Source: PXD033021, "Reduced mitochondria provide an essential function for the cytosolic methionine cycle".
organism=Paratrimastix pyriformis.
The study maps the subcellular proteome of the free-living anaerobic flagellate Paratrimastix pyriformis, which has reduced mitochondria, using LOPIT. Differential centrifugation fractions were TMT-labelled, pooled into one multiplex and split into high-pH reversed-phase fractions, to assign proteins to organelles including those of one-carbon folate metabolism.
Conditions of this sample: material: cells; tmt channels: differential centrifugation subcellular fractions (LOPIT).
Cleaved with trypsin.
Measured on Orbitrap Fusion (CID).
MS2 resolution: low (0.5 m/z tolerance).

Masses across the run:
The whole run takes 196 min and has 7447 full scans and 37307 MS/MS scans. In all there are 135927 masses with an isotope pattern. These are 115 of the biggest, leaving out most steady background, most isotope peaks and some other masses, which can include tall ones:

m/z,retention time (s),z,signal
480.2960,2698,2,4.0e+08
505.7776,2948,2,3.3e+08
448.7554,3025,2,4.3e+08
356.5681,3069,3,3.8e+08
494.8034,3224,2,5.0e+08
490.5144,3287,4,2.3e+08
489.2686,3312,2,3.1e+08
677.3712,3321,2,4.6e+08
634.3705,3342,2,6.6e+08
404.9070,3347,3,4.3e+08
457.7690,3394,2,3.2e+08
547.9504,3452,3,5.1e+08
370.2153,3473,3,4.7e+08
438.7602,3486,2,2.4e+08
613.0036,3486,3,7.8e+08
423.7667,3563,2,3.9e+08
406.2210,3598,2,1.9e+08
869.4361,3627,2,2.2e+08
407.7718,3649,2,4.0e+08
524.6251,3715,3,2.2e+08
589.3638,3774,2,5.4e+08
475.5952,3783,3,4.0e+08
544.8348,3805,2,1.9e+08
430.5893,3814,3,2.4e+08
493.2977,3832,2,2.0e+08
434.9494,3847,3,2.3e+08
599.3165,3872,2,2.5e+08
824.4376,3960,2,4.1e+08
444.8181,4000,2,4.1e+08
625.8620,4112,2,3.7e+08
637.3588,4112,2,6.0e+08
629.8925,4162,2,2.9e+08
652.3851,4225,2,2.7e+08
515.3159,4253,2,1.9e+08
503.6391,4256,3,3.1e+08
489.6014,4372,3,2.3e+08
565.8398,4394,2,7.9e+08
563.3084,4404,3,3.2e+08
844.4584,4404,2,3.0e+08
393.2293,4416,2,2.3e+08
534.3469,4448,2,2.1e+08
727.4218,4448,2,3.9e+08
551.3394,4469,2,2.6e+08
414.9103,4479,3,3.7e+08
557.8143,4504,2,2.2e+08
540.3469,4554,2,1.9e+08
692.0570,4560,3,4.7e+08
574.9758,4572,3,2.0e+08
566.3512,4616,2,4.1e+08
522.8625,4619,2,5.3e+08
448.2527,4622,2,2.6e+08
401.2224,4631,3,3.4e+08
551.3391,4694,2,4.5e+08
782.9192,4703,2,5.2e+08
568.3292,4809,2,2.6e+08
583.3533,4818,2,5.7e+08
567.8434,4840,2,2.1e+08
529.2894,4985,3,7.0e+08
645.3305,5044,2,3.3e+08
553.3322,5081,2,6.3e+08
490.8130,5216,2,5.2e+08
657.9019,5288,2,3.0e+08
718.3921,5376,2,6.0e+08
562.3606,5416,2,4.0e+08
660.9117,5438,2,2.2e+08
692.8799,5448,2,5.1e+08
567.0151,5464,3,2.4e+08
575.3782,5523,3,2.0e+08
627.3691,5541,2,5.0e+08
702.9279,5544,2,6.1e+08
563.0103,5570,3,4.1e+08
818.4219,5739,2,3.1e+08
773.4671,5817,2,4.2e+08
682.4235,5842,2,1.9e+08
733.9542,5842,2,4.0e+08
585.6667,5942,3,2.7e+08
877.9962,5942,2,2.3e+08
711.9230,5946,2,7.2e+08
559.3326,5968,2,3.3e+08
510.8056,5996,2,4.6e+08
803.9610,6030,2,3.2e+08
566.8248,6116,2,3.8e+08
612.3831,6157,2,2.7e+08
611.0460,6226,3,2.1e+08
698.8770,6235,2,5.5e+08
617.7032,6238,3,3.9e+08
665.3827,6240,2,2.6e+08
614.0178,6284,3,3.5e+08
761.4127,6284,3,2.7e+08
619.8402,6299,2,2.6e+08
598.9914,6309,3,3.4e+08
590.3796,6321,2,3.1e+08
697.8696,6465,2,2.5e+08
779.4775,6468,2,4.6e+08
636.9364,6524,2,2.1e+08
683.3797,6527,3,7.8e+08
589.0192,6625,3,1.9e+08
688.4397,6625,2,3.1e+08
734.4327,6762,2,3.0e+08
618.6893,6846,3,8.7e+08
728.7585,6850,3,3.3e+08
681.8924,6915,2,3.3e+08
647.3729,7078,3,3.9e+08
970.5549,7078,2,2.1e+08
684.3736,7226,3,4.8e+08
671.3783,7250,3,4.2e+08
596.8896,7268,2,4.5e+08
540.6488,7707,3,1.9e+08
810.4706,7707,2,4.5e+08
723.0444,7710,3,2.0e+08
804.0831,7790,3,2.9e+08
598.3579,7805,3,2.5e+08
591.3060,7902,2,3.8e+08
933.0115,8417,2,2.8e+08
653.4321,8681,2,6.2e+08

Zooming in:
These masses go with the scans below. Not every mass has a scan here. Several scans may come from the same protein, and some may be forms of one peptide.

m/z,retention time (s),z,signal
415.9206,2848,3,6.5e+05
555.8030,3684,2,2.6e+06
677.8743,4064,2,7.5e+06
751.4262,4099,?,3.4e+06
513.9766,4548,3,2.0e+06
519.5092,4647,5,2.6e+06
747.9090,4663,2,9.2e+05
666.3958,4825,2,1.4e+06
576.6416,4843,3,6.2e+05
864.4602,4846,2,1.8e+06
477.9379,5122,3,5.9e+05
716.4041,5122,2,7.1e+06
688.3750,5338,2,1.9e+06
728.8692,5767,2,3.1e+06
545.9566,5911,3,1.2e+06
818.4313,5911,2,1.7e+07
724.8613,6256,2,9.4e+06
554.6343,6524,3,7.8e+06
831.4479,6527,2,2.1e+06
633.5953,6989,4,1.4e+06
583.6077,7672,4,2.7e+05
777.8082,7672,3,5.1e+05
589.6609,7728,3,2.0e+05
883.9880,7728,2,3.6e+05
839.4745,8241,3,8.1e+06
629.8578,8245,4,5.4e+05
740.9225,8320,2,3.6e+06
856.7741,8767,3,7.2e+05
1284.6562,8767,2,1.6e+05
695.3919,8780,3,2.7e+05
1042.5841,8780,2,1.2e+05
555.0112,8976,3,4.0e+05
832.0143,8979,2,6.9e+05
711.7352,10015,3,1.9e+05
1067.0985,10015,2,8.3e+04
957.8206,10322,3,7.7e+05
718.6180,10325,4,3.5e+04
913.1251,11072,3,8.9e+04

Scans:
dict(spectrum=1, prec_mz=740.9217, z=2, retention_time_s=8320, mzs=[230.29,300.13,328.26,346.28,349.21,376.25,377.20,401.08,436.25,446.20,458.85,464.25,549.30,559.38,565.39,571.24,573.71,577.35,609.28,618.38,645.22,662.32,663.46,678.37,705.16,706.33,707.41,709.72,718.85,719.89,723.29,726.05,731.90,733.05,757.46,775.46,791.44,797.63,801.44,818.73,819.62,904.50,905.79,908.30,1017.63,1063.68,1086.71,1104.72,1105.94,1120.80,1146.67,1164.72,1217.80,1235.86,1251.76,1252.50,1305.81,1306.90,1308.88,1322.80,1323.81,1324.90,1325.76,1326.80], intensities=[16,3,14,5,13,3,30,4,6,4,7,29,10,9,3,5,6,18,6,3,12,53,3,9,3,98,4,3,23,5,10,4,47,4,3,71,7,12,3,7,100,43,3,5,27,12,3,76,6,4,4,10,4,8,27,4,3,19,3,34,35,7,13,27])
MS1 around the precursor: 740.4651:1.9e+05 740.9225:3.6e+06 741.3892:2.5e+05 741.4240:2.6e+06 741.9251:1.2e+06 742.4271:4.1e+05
Candidate: (+229.16)-FSIELPFTAAR (near certain, 99%)
Protein: Ca2+:Cation Antiporter (PAPYR_8072, A0ABQ8UBL4)
Assignments:
300.13 → y3-NH3+
349.21 → a1+
377.20 → b1+
436.25 → a2+
446.20 → b2-H2O+
464.25 → b2+
549.30 → a3+
559.38 → b3-H2O+
565.39 → y5+
577.35 → b3+
645.22 → y6-NH3+
662.32 → y6+
663.46 → y6+ isotope
678.37 → a4+
706.33 → b4+
707.41 → b4+ isotope
731.90 → p-H2O++
757.46 → y7-H2O+
775.46 → y7+
791.44 → a5+
801.44 → b5-H2O+
819.62 → b5+
904.50 → y8+
1017.63 → y9+
1063.68 → b7+
1086.71 → y10-H2O+
1104.72 → y10+
1146.67 → b8-H2O+
1164.72 → b8+
1217.80 → b9-H2O+
1235.86 → b9+
1306.90 → b10+

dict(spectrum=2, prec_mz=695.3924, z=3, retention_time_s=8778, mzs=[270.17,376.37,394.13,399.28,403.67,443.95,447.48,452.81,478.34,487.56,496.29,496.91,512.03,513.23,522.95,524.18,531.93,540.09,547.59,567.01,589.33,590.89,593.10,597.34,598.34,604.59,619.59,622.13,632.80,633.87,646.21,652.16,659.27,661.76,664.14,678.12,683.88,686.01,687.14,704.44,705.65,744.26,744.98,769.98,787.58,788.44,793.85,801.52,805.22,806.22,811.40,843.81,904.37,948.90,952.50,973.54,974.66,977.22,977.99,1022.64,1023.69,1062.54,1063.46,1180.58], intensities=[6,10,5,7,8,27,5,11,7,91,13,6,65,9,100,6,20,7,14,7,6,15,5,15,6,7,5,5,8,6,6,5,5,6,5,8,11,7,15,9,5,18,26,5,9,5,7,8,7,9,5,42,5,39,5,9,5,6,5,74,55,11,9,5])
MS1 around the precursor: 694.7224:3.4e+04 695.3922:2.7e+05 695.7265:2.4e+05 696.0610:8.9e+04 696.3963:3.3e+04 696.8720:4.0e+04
Candidate: (+229.16)-VFDLTVSAPDGRPTPIGL (near certain, 99%)
Protein: Uncharacterized protein (PAPYR_3225, A0ABQ8UN28)
Assignments:
399.28 → y4+
452.81 → b6++
496.29 → b7++
512.03 → y10++
531.93 → b8++
547.59 → y11++
590.89 → y12++
597.34 → y6+
598.34 → y6+ isotope
704.44 → b4+
744.26 → b12++
843.81 → b14++
904.37 → b6+
948.90 → b16++
973.54 → b7-H2O+
974.66 → b7-H2O+ isotope
977.22 → b17++
1022.64 → y10+
1023.69 → y10+ isotope
1062.54 → b8+
1063.46 → b8+ isotope
1180.58 → y12+

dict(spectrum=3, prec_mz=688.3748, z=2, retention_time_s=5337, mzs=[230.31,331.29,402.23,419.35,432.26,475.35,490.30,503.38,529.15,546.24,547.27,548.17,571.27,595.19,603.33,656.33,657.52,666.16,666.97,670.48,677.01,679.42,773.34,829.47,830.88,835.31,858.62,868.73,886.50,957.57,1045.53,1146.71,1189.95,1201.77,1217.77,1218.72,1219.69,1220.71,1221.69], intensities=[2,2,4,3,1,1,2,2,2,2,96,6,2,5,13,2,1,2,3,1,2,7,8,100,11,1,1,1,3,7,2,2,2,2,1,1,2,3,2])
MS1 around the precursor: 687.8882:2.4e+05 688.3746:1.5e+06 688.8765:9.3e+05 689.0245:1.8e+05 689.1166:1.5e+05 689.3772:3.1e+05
Candidate: (+229.16)-TTDPELAPFR (near certain, 99%)
Protein: glucose-1-phosphate adenylyltransferase (PAPYR_8959, A0ABQ8U9J9)
Assignments:
402.23 → y3-NH3+
419.35 → y3+
490.30 → y4+
547.27 → b3+
548.17 → b3+ isotope
603.33 → y5+
679.42 → p-H2O++
773.34 → b5+
829.47 → y7+
886.50 → b6+
957.57 → b7+
1045.53 → y9+

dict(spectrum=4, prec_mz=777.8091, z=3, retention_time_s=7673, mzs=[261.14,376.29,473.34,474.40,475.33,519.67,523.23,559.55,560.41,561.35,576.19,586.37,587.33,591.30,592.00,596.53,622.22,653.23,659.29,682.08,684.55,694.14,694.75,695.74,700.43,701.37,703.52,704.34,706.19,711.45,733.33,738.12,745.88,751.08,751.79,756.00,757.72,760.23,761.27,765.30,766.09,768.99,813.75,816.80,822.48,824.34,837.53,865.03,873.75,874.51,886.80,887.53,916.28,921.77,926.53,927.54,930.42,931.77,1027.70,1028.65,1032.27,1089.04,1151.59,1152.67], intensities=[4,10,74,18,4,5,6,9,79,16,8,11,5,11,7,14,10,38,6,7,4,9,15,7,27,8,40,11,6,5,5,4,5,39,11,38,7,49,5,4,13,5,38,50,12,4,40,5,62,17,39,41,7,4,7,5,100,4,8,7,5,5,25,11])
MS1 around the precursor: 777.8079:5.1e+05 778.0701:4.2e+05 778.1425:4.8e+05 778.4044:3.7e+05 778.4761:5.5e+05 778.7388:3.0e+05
Candidate: (+229.16)-K(+229.16)C(+57.02)PFEAITIINLPK(+229.16) (near certain, 99%)
Protein: ATP-binding cassette sub-family E member 1 (PAPYR_11696, A0ABQ8U5P2)
Assignments:
376.29 → y1+
473.34 → y2+
474.40 → y2+ isotope
559.55 → a1+
586.37 → y3+
596.53 → b6++
653.23 → b7++
700.43 → y4+
701.37 → y4+ isotope
703.52 → b8++
751.08 → b9-H2O++
760.23 → b9++
813.75 → y5+
816.80 → b10++
873.75 → b11++
926.53 → y6+
930.42 → b12++
1027.70 → y7+
1028.65 → y7+ isotope

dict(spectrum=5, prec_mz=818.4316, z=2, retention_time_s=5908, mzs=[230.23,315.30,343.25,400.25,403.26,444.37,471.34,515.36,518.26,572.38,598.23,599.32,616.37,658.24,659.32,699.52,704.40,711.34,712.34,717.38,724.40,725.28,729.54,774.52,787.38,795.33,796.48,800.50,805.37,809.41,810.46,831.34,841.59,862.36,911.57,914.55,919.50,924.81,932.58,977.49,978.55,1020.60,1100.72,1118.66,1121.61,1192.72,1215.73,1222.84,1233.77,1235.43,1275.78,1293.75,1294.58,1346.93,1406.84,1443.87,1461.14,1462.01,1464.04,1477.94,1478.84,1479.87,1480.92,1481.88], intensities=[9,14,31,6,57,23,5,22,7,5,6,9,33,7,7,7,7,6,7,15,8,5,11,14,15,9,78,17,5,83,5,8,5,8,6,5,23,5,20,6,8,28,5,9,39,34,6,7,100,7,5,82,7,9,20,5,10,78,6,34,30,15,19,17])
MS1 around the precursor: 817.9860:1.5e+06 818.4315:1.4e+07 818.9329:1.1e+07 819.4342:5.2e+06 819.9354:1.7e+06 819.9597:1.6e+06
Candidate: (+229.16)-LTATTGGTWDIDR (near certain, 99%)
Protein: Uncharacterized protein (PAPYR_3225, A0ABQ8UN28)
Assignments:
315.30 → a1+
343.25 → b1+
403.26 → y3+
444.37 → b2+
515.36 → b3+
518.26 → y4+
616.37 → b4+
699.52 → b5-H2O+
704.40 → y5+
717.38 → b5+
774.52 → b6+
787.38 → y6-H2O+
805.37 → y6+
809.41 → p-H2O++
831.34 → b7+
862.36 → y7+
914.55 → b8-H2O+
919.50 → y8+
932.58 → b8+
1020.60 → y9+
1100.72 → b9-H2O+
1118.66 → b9+
1121.61 → y10+
1192.72 → y11+
1215.73 → b10-H2O+
1233.77 → b10+
1275.78 → y12-H2O+
1293.75 → y12+
1294.58 → y12+ isotope
1346.93 → b11+
1443.87 → b12-H2O+
1462.01 → b12+

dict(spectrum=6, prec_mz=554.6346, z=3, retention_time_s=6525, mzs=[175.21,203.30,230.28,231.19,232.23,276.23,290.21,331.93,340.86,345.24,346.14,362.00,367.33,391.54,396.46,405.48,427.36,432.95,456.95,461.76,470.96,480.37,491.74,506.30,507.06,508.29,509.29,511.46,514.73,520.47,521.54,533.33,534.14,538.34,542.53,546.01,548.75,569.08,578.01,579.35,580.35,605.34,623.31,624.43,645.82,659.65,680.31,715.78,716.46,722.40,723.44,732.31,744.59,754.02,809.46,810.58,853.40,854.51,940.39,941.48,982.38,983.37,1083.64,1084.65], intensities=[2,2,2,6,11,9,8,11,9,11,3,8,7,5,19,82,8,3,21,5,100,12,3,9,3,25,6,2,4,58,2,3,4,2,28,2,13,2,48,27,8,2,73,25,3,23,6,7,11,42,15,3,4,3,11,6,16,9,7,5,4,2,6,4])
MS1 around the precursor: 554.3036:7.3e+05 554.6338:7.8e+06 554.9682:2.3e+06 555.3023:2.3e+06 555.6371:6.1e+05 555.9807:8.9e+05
Candidate: (+229.16)-HLVTEMVDYLGR (near certain, 99%)
Protein: AP-1 complex subunit gamma (PAPYR_5154, A0ABQ8UI29)
Assignments:
175.21 → y1+
232.23 → y2+
290.21 → b3++
340.86 → b4++
345.24 → y3+
367.33 → b1+
405.48 → b5++
427.36 → y7++
461.76 → b6-H2O++
470.96 → b6++
480.37 → b2+
491.74 → y8++
508.29 → y4+
509.29 → y4+ isotope
520.47 → b7++
542.53 → y9++
548.75 → p-H2O+++
578.01 → b8++
579.35 → b3+
580.35 → b3+ isotope
605.34 → y5-H2O+
623.31 → y5+
624.43 → y5+ isotope
659.65 → b9++
680.31 → b4+
722.40 → y6+
723.44 → y6+ isotope
744.59 → b11++
809.46 → b5+
810.58 → b5+ isotope
853.40 → y7+
854.51 → y7+ isotope
940.39 → b6+
941.48 → b6+ isotope
982.38 → y8+
983.37 → y8+ isotope
1083.64 → y9+
1084.65 → y9+ isotope

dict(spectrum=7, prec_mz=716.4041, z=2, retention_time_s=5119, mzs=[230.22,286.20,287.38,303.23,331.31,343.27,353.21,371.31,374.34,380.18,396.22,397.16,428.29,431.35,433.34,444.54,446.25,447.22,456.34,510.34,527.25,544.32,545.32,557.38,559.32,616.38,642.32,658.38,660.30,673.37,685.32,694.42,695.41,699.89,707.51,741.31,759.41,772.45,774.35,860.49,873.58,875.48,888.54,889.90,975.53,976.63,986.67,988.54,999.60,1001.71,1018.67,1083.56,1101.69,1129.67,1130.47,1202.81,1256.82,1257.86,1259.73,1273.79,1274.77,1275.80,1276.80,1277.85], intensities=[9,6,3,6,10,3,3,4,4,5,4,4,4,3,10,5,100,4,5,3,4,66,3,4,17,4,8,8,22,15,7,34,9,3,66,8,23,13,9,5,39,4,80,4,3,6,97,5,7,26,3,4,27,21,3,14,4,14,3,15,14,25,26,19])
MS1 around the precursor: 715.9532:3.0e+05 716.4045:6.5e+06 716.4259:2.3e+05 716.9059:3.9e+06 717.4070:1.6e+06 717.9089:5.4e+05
Candidate: (+229.16)-TDITVELQQR (near certain, 99%)
Protein: AP-1 complex subunit gamma (PAPYR_5154, A0ABQ8UI29)
Assignments:
286.20 → y2-NH3+
331.31 → b1+
428.29 → b2-H2O+
431.35 → y3+
446.25 → b2+
447.22 → b2+ isotope
527.25 → y4-NH3+
544.32 → y4+
545.32 → y4+ isotope
559.32 → b3+
642.32 → b4-H2O+
660.30 → b4+
673.37 → y5+
707.51 → p-H2O++
741.31 → b5-H2O+
759.41 → b5+
772.45 → y6+
860.49 → a6+
873.58 → y7+
888.54 → b6+
986.67 → y8+
1001.71 → b7+
1083.56 → y9-H2O+
1101.69 → y9+
1129.67 → b8+
1130.47 → b8+ isotope
1257.86 → b9+

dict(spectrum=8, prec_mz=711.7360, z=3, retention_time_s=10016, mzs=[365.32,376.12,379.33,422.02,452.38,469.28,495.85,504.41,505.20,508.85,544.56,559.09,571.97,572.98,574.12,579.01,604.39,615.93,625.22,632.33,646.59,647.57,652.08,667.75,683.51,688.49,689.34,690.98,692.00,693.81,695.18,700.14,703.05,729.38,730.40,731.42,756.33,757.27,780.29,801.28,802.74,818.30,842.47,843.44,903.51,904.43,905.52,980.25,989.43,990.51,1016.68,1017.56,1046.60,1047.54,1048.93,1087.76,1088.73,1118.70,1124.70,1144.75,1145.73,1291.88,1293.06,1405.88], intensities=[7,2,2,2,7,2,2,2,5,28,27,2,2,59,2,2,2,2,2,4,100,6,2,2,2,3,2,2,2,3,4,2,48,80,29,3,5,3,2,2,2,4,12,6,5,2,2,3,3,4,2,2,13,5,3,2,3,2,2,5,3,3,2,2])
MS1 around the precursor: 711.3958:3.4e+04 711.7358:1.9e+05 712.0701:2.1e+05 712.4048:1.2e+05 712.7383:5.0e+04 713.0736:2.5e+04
Candidate: (+229.16)-EGINIFLAGFIPTENLR (near certain, 99%)
Protein: ATP-binding cassette sub-family E member 1 (PAPYR_11696, A0ABQ8U5P2)
Assignments:
365.32 → y6++
508.85 → b7++
544.56 → b8++
572.98 → b9++
615.93 → y11++
632.33 → y5+
646.59 → b10++
703.05 → b11++
729.38 → y6+
730.40 → y6+ isotope
756.33 → b5+
757.27 → b5+ isotope
842.47 → y7+
843.44 → y7+ isotope
903.51 → b6+
904.43 → b6+ isotope
980.25 → b16++
989.43 → y8+
1046.60 → y9+
1047.54 → y9+ isotope
1087.76 → b8+
1144.75 → b9+
1145.73 → b9+ isotope

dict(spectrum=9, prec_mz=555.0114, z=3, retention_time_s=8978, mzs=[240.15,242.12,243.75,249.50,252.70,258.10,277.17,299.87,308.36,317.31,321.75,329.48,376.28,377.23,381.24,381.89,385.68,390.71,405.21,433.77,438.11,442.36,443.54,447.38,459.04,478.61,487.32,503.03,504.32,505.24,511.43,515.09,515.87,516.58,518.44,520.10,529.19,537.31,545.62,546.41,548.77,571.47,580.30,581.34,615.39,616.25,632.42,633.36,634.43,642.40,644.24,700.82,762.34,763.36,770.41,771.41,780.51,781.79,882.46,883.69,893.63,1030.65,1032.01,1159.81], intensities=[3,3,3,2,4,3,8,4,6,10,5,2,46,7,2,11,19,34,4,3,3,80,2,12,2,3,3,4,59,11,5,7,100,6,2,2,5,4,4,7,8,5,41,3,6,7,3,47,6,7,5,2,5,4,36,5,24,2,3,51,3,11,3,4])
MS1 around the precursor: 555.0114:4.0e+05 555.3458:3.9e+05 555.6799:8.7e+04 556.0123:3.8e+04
Candidate: (+229.16)-VSLLQLFEQK(+229.16) (near certain, 99%)
Protein: Autophagy-related protein 2 (PAPYR_332, A0ABQ8UVF6)
Assignments:
252.70 → y2++
317.31 → y3++
376.28 → y1+
377.23 → y1+ isotope
381.89 → y4-H2O++
385.68 → b5++
390.71 → y4++
442.36 → b6++
447.38 → y5++
487.32 → y2-NH3+
504.32 → y2+
505.24 → y2+ isotope
515.87 → b7++
580.30 → b8++
633.36 → y3+
634.43 → y3+ isotope
642.40 → b4+
770.41 → b5+
771.41 → b5+ isotope
780.51 → y4+
883.69 → b6+
893.63 → y5+
1030.65 → b7+
1159.81 → b8+

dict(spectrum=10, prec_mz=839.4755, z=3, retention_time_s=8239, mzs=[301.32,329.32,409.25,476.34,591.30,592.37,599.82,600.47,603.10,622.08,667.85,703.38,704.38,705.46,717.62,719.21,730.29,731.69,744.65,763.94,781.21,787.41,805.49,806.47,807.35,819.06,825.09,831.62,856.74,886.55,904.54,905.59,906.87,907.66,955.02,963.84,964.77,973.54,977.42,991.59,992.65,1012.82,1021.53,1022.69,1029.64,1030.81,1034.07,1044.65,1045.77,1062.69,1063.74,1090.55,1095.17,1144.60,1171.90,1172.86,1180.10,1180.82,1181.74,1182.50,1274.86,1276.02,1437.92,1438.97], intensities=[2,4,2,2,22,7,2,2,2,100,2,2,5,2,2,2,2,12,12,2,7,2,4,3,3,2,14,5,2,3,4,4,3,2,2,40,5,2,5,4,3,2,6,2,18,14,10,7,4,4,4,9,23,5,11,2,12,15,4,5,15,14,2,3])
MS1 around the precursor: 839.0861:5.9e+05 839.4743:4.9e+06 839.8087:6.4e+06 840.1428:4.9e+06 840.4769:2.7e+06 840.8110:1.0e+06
Compared with scan 2, this peptide measures about 432.25 Da heavier. Recurring here: that scan's b4+, b6+, b8+ and b12++. Shifted by that mass: that scan's y4+ to 831.62 (y7+ here), y6+ to 1029.64 (y9+ here).
Candidate: (+229.16)-VFDLTVSAPDGRPTPIGLIYR (near certain, 99%)
Protein: Uncharacterized protein (PAPYR_3225, A0ABQ8UN28)
Assignments:
301.32 → a1+
329.32 → b1+
476.34 → b2+
591.30 → b3+
592.37 → b3+ isotope
622.08 → y11++
704.38 → b4+
705.46 → b4+ isotope
744.65 → b12++
787.41 → b5-H2O+
805.49 → b5+
806.47 → b5+ isotope
831.62 → y7+
856.74 → y16++
886.55 → b6-H2O+
904.54 → b6+
963.84 → y18++
973.54 → b7-H2O+
991.59 → b7+
992.65 → b7+ isotope
1029.64 → y9+
1030.81 → y9+ isotope
1034.07 → b18++
1044.65 → b8-H2O+
1045.77 → b8-H2O+ isotope
1062.69 → b8+
1090.55 → b19++
1171.90 → b20++
1274.86 → b10+
1276.02 → b10+ isotope

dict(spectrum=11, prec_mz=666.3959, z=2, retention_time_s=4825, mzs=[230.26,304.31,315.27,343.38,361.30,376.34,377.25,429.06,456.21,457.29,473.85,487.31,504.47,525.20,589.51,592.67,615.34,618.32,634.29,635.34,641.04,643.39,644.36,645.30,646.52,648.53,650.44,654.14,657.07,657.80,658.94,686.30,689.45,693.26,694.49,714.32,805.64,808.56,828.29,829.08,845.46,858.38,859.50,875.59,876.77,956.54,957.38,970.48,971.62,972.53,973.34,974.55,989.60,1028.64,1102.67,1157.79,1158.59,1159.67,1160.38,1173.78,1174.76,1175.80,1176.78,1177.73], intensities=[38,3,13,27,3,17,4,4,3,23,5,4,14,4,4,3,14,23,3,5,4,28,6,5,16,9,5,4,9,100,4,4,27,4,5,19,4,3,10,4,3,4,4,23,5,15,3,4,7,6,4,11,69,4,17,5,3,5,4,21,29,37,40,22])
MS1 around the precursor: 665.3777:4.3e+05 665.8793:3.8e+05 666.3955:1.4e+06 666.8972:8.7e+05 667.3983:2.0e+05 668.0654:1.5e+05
Candidate: (+229.16)-INWANQK(+229.16) (very likely, 95%)
Protein: Nuclear and cytoplasmic polyadenylated RNA-binding protein Pub1 (PAPYR_3358, A0ABQ8UME3)
Assignments:
315.27 → a1+
343.38 → b1+
376.34 → y1+
377.25 → y1+ isotope
457.29 → b2+
487.31 → y2-NH3+
504.47 → y2+
615.34 → a3+
618.32 → y3+
643.39 → b3+
644.36 → b3+ isotope
657.80 → p-H2O++
689.45 → y4+
714.32 → b4+
875.59 → y5+
876.77 → y5+ isotope
956.54 → b6+
957.38 → b6+ isotope
989.60 → y6+

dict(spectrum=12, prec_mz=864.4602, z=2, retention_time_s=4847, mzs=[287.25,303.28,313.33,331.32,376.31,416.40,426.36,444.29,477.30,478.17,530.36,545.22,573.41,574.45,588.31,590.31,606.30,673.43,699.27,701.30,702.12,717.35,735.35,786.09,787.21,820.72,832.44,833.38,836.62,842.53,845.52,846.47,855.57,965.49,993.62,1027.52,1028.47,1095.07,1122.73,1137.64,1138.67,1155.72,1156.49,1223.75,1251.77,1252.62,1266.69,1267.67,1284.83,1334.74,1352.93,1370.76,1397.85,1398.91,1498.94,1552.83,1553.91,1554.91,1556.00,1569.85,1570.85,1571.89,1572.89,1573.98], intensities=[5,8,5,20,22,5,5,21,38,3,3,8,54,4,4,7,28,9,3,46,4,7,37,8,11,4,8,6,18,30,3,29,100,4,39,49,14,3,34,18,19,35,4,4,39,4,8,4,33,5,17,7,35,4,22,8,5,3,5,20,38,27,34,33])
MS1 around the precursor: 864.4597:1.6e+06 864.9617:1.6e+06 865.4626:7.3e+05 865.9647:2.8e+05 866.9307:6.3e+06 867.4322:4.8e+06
Candidate: (+229.16)-TLEQYEEETK(+229.16) (near certain, 99%)
Protein: WD repeat protein (PAPYR_5491, A0ABQ8UHM2)
Assignments:
303.28 → a1+
331.32 → b1+
376.31 → y1+
416.40 → a2+
426.36 → b2-H2O+
444.29 → b2+
477.30 → y2+
478.17 → y2+ isotope
545.22 → a3+
573.41 → b3+
574.45 → b3+ isotope
588.31 → y3-H2O+
606.30 → y3+
673.43 → a4+
701.30 → b4+
702.12 → b4+ isotope
717.35 → y4-H2O+
735.35 → y4+
836.62 → a5+
846.47 → b5-H2O+ or y5-H2O+
855.57 → p-H2O++
965.49 → a6+
993.62 → b6+
1027.52 → y6+
1028.47 → y6+ isotope
1122.73 → b7+
1137.64 → y7-H2O+
1138.67 → y7-NH3+
1155.72 → y7+
1223.75 → a8+
1251.77 → b8+
1252.62 → b8+ isotope
1266.69 → y8-H2O+
1284.83 → y8+
1334.74 → b9-H2O+
1352.93 → b9+
1397.85 → y9+
1398.91 → y9+ isotope

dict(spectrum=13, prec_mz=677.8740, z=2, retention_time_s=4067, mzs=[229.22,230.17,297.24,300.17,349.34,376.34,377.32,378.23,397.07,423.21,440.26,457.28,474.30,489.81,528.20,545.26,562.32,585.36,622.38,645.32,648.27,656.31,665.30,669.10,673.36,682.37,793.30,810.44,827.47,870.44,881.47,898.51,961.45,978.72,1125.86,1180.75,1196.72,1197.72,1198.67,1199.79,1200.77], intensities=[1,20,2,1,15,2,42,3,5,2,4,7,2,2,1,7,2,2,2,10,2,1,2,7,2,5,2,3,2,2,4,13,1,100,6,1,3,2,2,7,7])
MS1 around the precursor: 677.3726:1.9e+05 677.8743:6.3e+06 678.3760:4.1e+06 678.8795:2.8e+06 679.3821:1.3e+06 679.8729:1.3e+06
Candidate: (+229.16)-FPAQPGAPAGGR (near certain, 99%)
Protein: Enhancer of rudimentary family protein (PAPYR_3763, A0ABQ8ULH1)
Assignments:
349.34 → a1+
377.32 → b1+
378.23 → b1+ isotope
440.26 → y5-NH3+
457.28 → y5+
474.30 → b2+
545.26 → b3+
585.36 → y7+
645.32 → a4+
665.30 → y8-NH3+
669.10 → p-H2O++
673.36 → b4+
682.37 → y8+
827.47 → b6+
870.44 → a7+
898.51 → b7+
978.72 → y11+

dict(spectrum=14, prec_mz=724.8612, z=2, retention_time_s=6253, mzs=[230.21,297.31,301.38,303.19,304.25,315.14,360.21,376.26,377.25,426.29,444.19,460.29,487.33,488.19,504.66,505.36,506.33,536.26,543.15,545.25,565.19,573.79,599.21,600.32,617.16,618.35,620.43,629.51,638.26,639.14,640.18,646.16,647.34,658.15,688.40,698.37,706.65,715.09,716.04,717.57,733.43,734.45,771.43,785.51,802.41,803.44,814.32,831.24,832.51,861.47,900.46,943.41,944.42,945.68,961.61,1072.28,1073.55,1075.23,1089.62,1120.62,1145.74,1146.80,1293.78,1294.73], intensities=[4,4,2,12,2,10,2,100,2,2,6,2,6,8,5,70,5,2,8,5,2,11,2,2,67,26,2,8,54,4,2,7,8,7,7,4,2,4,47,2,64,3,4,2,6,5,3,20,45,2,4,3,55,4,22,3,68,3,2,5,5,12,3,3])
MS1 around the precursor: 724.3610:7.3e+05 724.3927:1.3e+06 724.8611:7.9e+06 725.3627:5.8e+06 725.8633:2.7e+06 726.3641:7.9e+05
Candidate: (+42.01)-MEGQEVDLEK(+229.16) (near certain, 99%)
Protein: Enhancer of rudimentary family protein (PAPYR_3763, A0ABQ8ULH1)
Assignments:
303.19 → b2+
360.21 → b3+
376.26 → y1+
377.25 → y1+ isotope
460.29 → a4+
487.33 → y2-H2O+
488.19 → b4+
505.36 → y2+
506.33 → y2+ isotope
573.79 → y8++
599.21 → b5-H2O+
617.16 → b5+
638.26 → y9++
688.40 → a6+
698.37 → b6-H2O+
716.04 → p-H2O++
733.43 → y4+
734.45 → y4+ isotope
814.32 → b7-NH3+
831.24 → b7+
832.51 → y5+
943.41 → y6-H2O+
944.42 → b8+
961.61 → y6+
1073.55 → b9+
1089.62 → y7+
1146.80 → y8+

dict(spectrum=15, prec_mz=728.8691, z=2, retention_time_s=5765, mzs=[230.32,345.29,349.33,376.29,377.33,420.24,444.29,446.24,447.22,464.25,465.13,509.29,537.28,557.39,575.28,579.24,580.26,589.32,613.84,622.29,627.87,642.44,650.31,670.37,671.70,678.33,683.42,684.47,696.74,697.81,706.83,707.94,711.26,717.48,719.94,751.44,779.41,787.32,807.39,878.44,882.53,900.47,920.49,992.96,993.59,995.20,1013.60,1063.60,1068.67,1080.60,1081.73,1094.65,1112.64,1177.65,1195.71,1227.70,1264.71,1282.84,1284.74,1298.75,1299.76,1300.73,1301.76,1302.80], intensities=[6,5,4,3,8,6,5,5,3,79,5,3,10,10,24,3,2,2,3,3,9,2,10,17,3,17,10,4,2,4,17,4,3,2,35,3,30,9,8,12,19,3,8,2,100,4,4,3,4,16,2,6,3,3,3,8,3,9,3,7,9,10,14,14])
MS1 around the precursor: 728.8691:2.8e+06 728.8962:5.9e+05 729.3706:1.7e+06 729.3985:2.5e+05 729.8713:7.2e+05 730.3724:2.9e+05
Candidate: (+229.16)-FC(+57.02)IEVDTTSR (near certain, 99%)
Protein: ATP-binding cassette sub-family E member 1 (PAPYR_11696, A0ABQ8U5P2)
Assignments:
345.29 → y3-H2O+
349.33 → a1+
377.33 → b1+
446.24 → y4-H2O+
464.25 → y4+
465.13 → y4+ isotope
509.29 → a2+
537.28 → b2+
579.24 → y5+
622.29 → a3+
650.31 → b3+
678.33 → y6+
719.94 → p-H2O++
751.44 → a4+
779.41 → b4+
807.39 → y7+
878.44 → b5+
920.49 → y8+
993.59 → b6+
1080.60 → y9+
1081.73 → y9+ isotope
1094.65 → b7+
1177.65 → b8-H2O+
1195.71 → b8+
1264.71 → b9-H2O+

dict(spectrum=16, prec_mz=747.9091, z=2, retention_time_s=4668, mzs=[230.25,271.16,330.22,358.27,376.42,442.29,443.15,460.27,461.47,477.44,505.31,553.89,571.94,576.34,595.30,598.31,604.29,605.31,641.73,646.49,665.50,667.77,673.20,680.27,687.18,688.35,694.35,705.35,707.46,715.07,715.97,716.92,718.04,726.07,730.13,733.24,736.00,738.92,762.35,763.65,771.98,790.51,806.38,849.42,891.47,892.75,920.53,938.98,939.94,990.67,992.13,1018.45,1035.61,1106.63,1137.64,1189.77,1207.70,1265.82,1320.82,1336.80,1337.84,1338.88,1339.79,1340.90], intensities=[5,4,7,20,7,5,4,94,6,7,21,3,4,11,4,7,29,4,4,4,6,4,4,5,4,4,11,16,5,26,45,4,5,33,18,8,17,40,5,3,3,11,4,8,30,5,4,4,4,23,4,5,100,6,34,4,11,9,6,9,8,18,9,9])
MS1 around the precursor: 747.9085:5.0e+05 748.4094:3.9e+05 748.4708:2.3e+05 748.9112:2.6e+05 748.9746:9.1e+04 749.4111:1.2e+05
Candidate: (+229.16)-QFVTGSADATIR (near certain, 99%)
Protein: WD repeat protein (PAPYR_5491, A0ABQ8UHM2)
Assignments:
271.16 → y2-NH3+
330.22 → a1+
358.27 → b1+
442.29 → y4-H2O+
460.27 → y4+
477.44 → a2+
505.31 → b2+
576.34 → a3+
604.29 → b3+
605.31 → b3+ isotope
646.49 → y6+
688.35 → b4-NH3+
705.35 → b4+
738.92 → p-H2O++
762.35 → b5+
790.51 → y8+
849.42 → b6+
891.47 → y9+
920.53 → b7+
990.67 → y10+
1018.45 → b8-NH3+
1035.61 → b8+
1106.63 → b9+
1137.64 → y11+
1189.77 → b10-H2O+
1207.70 → b10+
1320.82 → b11+

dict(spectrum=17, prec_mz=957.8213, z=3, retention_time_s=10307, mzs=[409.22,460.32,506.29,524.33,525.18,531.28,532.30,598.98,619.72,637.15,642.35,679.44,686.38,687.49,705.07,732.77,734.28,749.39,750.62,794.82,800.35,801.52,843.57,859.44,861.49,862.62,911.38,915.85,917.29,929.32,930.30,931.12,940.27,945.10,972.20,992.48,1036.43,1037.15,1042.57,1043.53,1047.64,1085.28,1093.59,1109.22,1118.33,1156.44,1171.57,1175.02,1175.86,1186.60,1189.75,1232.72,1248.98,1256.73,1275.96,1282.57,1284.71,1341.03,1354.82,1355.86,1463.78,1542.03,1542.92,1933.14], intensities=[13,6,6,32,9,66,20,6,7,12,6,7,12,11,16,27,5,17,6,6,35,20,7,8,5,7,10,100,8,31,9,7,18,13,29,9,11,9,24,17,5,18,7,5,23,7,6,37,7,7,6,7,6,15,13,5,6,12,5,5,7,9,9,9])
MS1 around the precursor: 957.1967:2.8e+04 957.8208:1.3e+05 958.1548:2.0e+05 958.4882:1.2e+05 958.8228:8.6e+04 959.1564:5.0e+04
Candidate: (+229.16)-ETAPPGPITYTC(+57.02)AQLLEYLDSFR (near certain, 99%)
Protein: Enhancer of rudimentary family protein (PAPYR_3763, A0ABQ8ULH1)
Assignments:
409.22 → y3+
460.32 → b2+
506.29 → y4-H2O+
524.33 → y4+
525.18 → y4+ isotope
531.28 → b3+
532.30 → b3+ isotope
637.15 → y5+
642.35 → y10++
679.44 → b11++
794.82 → b13++
800.35 → y6+
801.52 → y6+ isotope
861.49 → b7-H2O+
911.38 → y7-H2O+
915.85 → b15++
929.32 → y7+
930.30 → y7+ isotope
940.27 → y15++
972.20 → b16++
992.48 → b8+
1036.43 → b17++ or y17-H2O++
1042.57 → y8+
1043.53 → y8+ isotope
1093.59 → b9+
1109.22 → b18-H2O++
1118.33 → b18++
1171.57 → y20++
1175.02 → b19++
1256.73 → b10+
1275.96 → b21++
1354.82 → y11+
1355.86 → y11+ isotope

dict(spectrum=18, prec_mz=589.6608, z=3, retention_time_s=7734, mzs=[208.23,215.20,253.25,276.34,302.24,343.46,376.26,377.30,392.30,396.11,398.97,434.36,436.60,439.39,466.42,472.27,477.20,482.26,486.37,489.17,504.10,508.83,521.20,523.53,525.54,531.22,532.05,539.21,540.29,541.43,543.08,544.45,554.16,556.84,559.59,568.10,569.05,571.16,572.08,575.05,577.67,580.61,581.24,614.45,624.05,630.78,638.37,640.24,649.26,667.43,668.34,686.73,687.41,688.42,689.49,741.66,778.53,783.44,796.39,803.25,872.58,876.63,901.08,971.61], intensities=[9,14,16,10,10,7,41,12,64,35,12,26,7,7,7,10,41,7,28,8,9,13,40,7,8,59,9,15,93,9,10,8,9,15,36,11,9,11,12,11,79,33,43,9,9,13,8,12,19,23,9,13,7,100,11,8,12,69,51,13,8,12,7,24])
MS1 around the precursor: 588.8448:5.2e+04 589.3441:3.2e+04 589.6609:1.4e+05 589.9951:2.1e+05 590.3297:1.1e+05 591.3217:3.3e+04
Candidate: (+229.16)-MLTIPSVFQSGTTR (near certain, 99%)
Protein: Ca2+:Cation Antiporter (PAPYR_8072, A0ABQ8UBL4)
Assignments:
398.97 → y7++
434.36 → y4+
439.39 → y8-H2O++
477.20 → b7-H2O++
486.37 → b7++
521.20 → y5+
540.29 → y10++
559.59 → b8++
624.05 → b9++
638.37 → y12-H2O++
649.26 → y6+
667.43 → b10++
688.42 → b4+
689.49 → b4+ isotope
796.39 → y7+
872.58 → b6+
971.61 → b7+

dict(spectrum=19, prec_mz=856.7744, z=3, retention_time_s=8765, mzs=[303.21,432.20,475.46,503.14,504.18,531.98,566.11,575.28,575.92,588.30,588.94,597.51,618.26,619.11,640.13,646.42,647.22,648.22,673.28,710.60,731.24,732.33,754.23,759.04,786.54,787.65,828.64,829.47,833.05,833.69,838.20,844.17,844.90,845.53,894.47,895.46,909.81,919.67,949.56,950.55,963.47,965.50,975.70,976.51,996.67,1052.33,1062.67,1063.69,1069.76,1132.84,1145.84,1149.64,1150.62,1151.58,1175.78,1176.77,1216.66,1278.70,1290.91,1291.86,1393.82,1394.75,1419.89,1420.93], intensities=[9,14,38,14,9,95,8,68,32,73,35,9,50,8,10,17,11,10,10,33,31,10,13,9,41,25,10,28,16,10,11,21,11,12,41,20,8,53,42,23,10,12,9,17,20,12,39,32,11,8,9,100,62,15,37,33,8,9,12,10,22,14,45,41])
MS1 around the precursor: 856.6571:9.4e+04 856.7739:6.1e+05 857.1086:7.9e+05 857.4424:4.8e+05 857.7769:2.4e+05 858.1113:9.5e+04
Candidate: (+229.16)-GLASDIYLIDEPSAYLDAEQR (near certain, 99%)
Protein: ATP-binding cassette sub-family E member 1 (PAPYR_11696, A0ABQ8U5P2)
Assignments:
303.21 → y2+
432.20 → y3+
475.46 → b7++
531.98 → b8++
566.11 → y10-H2O++
575.28 → y10++
618.26 → y5+
619.11 → y5+ isotope
640.13 → y11++
710.60 → b11++
731.24 → y6+
732.33 → y6+ isotope
754.23 → y13++
759.04 → b12++
786.54 → b6+
787.65 → b6+ isotope
838.20 → b14++
894.47 → y7+
895.46 → y7+ isotope
919.67 → b15++
949.56 → b7+
950.55 → b7+ isotope
965.50 → y8+
976.51 → b16++
1062.67 → b8+
1063.69 → b8+ isotope
1149.64 → y10+
1150.62 → y10+ isotope
1175.78 → b9+
1176.77 → b9+ isotope
1278.70 → y11+
1290.91 → b10+
1291.86 → b10+ isotope
1393.82 → y12+
1394.75 → y12+ isotope
1419.89 → b11+
1420.93 → b11+ isotope

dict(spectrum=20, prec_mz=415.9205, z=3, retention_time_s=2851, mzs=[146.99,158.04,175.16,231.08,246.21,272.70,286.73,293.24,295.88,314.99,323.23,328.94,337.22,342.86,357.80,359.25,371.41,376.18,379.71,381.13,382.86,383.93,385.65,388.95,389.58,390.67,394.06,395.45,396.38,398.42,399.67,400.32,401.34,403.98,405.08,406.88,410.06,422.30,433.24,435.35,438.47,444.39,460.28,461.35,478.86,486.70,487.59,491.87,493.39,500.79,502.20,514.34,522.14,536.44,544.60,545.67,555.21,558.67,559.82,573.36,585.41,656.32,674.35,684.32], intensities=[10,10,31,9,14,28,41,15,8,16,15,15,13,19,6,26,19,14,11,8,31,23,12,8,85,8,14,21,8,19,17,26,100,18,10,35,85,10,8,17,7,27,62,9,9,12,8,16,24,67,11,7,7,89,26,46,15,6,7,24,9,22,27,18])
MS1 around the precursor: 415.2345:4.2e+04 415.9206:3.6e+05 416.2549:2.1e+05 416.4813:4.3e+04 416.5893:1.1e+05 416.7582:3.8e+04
Candidate: (+229.16)-RGETLTLAR (near certain, 98%)
Protein: RNA polymerase-associated protein RTF1 (PAPYR_7696, A0ABQ8UCF9)
Assignments:
158.04 → y1-NH3+
175.16 → y1+
246.21 → y2+
286.73 → b3++
337.22 → b4++
359.25 → y3+
410.06 → p-H2O+++
444.39 → b6++
460.28 → y4+
461.35 → y4+ isotope
500.79 → b7++
536.44 → b8++
573.36 → y5+
674.35 → y6+

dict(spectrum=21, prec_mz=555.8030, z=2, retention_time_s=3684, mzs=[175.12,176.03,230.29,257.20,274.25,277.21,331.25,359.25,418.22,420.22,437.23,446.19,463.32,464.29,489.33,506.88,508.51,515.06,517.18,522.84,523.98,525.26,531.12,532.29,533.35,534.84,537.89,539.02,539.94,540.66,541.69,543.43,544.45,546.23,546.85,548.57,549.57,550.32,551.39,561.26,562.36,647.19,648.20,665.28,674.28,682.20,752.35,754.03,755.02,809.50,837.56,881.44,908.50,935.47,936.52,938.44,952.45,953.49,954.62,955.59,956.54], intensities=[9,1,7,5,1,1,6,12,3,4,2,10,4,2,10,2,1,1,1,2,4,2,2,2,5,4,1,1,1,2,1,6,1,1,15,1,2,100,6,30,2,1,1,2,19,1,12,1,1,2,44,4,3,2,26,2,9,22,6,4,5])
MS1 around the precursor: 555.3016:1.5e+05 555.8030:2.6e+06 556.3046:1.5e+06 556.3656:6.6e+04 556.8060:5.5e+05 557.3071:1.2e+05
Candidate: (+229.16)-ESDLYVR (near certain, 99%)
Protein: Uncharacterized protein (PAPYR_1859, A0ABQ8URG2)
Assignments:
175.12 → y1+
257.20 → y2-NH3+
331.25 → a1+
359.25 → b1+
418.22 → a2+
420.22 → y3-NH3+
437.23 → y3+
446.19 → b2+
546.85 → p-H2O++
550.32 → y4+
551.39 → y4+ isotope
561.26 → b3+
562.36 → b3+ isotope
674.28 → b4+
752.35 → y6+
809.50 → a5+
837.56 → b5+
908.50 → a6+
936.52 → b6+

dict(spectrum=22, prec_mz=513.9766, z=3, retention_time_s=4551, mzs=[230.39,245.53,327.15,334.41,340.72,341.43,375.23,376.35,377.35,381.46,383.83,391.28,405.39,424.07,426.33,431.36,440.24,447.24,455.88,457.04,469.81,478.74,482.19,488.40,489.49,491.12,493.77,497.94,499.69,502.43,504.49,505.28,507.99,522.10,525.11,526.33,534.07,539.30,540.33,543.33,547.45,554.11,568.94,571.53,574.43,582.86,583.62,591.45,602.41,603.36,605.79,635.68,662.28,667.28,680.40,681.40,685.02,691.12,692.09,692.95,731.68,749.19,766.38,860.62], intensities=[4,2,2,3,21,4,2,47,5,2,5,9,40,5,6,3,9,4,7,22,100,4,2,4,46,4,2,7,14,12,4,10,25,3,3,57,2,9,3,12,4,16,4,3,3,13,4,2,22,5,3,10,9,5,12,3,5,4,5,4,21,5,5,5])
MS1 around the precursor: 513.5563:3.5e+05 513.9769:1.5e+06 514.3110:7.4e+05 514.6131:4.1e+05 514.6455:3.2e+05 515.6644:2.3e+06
Candidate: (+229.16)-ALEHEELLK(+229.16) (near certain, 99%)
Protein: Uncharacterized protein (PAPYR_1859, A0ABQ8URG2)
Assignments:
340.72 → b4++
376.35 → y1+
377.35 → y1+ isotope
405.39 → b5++
469.81 → b6++
489.49 → y2+
499.69 → y6++
507.99 → p-H2O+++
526.33 → b7++
543.33 → b3+
582.86 → b8++
602.41 → y3+
603.36 → y3+ isotope
680.40 → b4+
681.40 → b4+ isotope
731.68 → y4+
860.62 → y5+

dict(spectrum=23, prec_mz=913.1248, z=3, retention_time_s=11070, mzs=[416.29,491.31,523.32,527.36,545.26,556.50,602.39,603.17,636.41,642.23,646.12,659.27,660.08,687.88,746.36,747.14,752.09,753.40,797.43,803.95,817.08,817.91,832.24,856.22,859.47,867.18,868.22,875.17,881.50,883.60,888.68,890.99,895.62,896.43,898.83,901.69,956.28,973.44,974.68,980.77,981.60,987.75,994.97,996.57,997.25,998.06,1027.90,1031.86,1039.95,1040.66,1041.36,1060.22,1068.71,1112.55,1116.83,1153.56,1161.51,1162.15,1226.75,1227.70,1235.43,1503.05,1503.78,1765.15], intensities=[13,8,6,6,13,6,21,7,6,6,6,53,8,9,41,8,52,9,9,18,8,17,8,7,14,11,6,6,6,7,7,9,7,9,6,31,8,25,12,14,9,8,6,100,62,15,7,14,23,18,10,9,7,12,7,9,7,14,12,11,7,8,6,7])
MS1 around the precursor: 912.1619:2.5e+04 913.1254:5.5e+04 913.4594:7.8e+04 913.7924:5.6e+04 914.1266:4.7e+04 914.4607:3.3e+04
Candidate: (+229.16)-PLNLEALMDFEMMNLSGGELQR (near certain, 99%)
Protein: ATP-binding cassette sub-family E member 1 (PAPYR_11696, A0ABQ8U5P2)
Assignments:
416.29 → y3+
527.36 → y4-H2O+
545.26 → y4+
602.39 → y5+
642.23 → y6-NH3+
659.27 → y6+
660.08 → y6+ isotope
746.36 → y7+
752.09 → b11++
817.91 → b12++
859.47 → y8+
973.44 → y9+
980.77 → b7+
981.60 → b7+ isotope
996.57 → b15++
1039.95 → b16++
1068.71 → b17++
1161.51 → b19++
1226.75 → b9+
1227.70 → b9+ isotope
1235.43 → y11+

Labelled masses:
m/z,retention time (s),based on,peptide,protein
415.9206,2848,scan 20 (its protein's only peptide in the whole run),(+229.16)-RGETLTLAR,RNA polymerase-associated protein RTF1 (A0ABQ8UCF9) (rests on one peptide)
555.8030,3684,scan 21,(+229.16)-ESDLYVR,Uncharacterized protein (A0ABQ8URG2)
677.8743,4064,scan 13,(+229.16)-FPAQPGAPAGGR,Enhancer of rudimentary family protein (A0ABQ8ULH1)
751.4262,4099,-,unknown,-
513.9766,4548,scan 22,(+229.16)-ALEHEELLK(+229.16),Uncharacterized protein (A0ABQ8URG2)
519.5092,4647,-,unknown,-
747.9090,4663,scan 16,(+229.16)-QFVTGSADATIR,WD repeat protein (A0ABQ8UHM2)
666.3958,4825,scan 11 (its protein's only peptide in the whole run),(+229.16)-INWANQK(+229.16),Nuclear and cytoplasmic polyadenylated RNA-binding protein Pub1 (A0ABQ8UME3) (rests on one peptide)
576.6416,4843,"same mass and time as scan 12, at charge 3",(+229.16)-TLEQYEEETK(+229.16),WD repeat protein (A0ABQ8UHM2)
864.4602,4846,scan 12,(+229.16)-TLEQYEEETK(+229.16),WD repeat protein (A0ABQ8UHM2)
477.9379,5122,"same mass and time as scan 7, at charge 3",(+229.16)-TDITVELQQR,AP-1 complex subunit gamma (A0ABQ8UI29)
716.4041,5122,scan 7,(+229.16)-TDITVELQQR,AP-1 complex subunit gamma (A0ABQ8UI29)
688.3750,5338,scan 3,(+229.16)-TTDPELAPFR,glucose-1-phosphate adenylyltransferase (A0ABQ8U9J9)
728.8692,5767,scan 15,(+229.16)-FC(+57.02)IEVDTTSR,ATP-binding cassette sub-family E member 1 (A0ABQ8U5P2)
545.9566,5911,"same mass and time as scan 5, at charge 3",(+229.16)-LTATTGGTWDIDR,Uncharacterized protein (A0ABQ8UN28)
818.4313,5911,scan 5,(+229.16)-LTATTGGTWDIDR,Uncharacterized protein (A0ABQ8UN28)
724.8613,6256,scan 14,(+42.01)-MEGQEVDLEK(+229.16),Enhancer of rudimentary family protein (A0ABQ8ULH1)
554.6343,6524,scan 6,(+229.16)-HLVTEMVDYLGR,AP-1 complex subunit gamma (A0ABQ8UI29)
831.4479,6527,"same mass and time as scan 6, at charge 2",(+229.16)-HLVTEMVDYLGR,AP-1 complex subunit gamma (A0ABQ8UI29)
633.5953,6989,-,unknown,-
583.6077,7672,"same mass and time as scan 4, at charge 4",(+229.16)-K(+229.16)C(+57.02)PFEAITIINLPK(+229.16),ATP-binding cassette sub-family E member 1 (A0ABQ8U5P2)
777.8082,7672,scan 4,(+229.16)-K(+229.16)C(+57.02)PFEAITIINLPK(+229.16),ATP-binding cassette sub-family E member 1 (A0ABQ8U5P2)
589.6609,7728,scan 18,(+229.16)-MLTIPSVFQSGTTR,Ca2+:Cation Antiporter (A0ABQ8UBL4)
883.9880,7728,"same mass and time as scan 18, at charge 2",(+229.16)-MLTIPSVFQSGTTR,Ca2+:Cation Antiporter (A0ABQ8UBL4)
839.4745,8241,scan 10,(+229.16)-VFDLTVSAPDGRPTPIGLIYR,Uncharacterized protein (A0ABQ8UN28)
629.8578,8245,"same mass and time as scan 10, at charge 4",(+229.16)-VFDLTVSAPDGRPTPIGLIYR,Uncharacterized protein (A0ABQ8UN28)
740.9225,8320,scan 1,(+229.16)-FSIELPFTAAR,Ca2+:Cation Antiporter (A0ABQ8UBL4)
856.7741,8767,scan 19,(+229.16)-GLASDIYLIDEPSAYLDAEQR,ATP-binding cassette sub-family E member 1 (A0ABQ8U5P2)
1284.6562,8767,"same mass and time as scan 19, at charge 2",(+229.16)-GLASDIYLIDEPSAYLDAEQR,ATP-binding cassette sub-family E member 1 (A0ABQ8U5P2)
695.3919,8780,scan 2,(+229.16)-VFDLTVSAPDGRPTPIGL,Uncharacterized protein (A0ABQ8UN28)
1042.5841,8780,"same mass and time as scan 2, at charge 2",(+229.16)-VFDLTVSAPDGRPTPIGL,Uncharacterized protein (A0ABQ8UN28)
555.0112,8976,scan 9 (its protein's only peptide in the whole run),(+229.16)-VSLLQLFEQK(+229.16),Autophagy-related protein 2 (A0ABQ8UVF6) (rests on one peptide)
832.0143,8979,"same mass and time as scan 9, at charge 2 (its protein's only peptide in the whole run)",(+229.16)-VSLLQLFEQK(+229.16),Autophagy-related protein 2 (A0ABQ8UVF6) (rests on one peptide)
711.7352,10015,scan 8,(+229.16)-EGINIFLAGFIPTENLR,ATP-binding cassette sub-family E member 1 (A0ABQ8U5P2)
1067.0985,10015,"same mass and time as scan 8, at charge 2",(+229.16)-EGINIFLAGFIPTENLR,ATP-binding cassette sub-family E member 1 (A0ABQ8U5P2)
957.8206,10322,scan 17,(+229.16)-ETAPPGPITYTC(+57.02)AQLLEYLDSFR,Enhancer of rudimentary family protein (A0ABQ8ULH1)
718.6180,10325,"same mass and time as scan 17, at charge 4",(+229.16)-ETAPPGPITYTC(+57.02)AQLLEYLDSFR,Enhancer of rudimentary family protein (A0ABQ8ULH1)
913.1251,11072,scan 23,(+229.16)-PLNLEALMDFEMMNLSGGELQR,ATP-binding cassette sub-family E member 1 (A0ABQ8U5P2)

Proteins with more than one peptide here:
- Scans 1 and 18: 2 peptides of Ca2+:Cation Antiporter (PAPYR_8072, A0ABQ8UBL4). These scans cover residues 402-426 of its 654 residues.
- Scans 2, 5 and 10: 3 peptides of Uncharacterized protein (PAPYR_3225, A0ABQ8UN28). These scans cover residues 166-186 and 288-300 of its 328 residues.
- Scans 4, 8, 15, 19 and 23: 5 peptides of ATP-binding cassette sub-family E member 1 (PAPYR_11696, A0ABQ8U5P2). These scans cover residues 54-63, 81-94, 326-342, 468-489 and 497-517 of its 621 residues.
- Scans 6 and 7: 2 peptides of AP-1 complex subunit gamma (PAPYR_5154, A0ABQ8UI29). These scans cover residues 421-432 and 627-636 of its 689 residues.
- Scans 12 and 16: 2 peptides of WD repeat protein (PAPYR_5491, A0ABQ8UHM2). These scans cover residues 801-810 and 1261-1272 of its 1382 residues.
- Scans 13, 14 and 17: 3 peptides of Enhancer of rudimentary family protein (PAPYR_3763, A0ABQ8ULH1). These scans cover residues 1-10, 50-72 and 146-157 of its 164 residues.
- Scans 21 and 22: 2 peptides of Uncharacterized protein (PAPYR_1859, A0ABQ8URG2). These scans cover residues 132-138 and 201-209 of its 276 residues.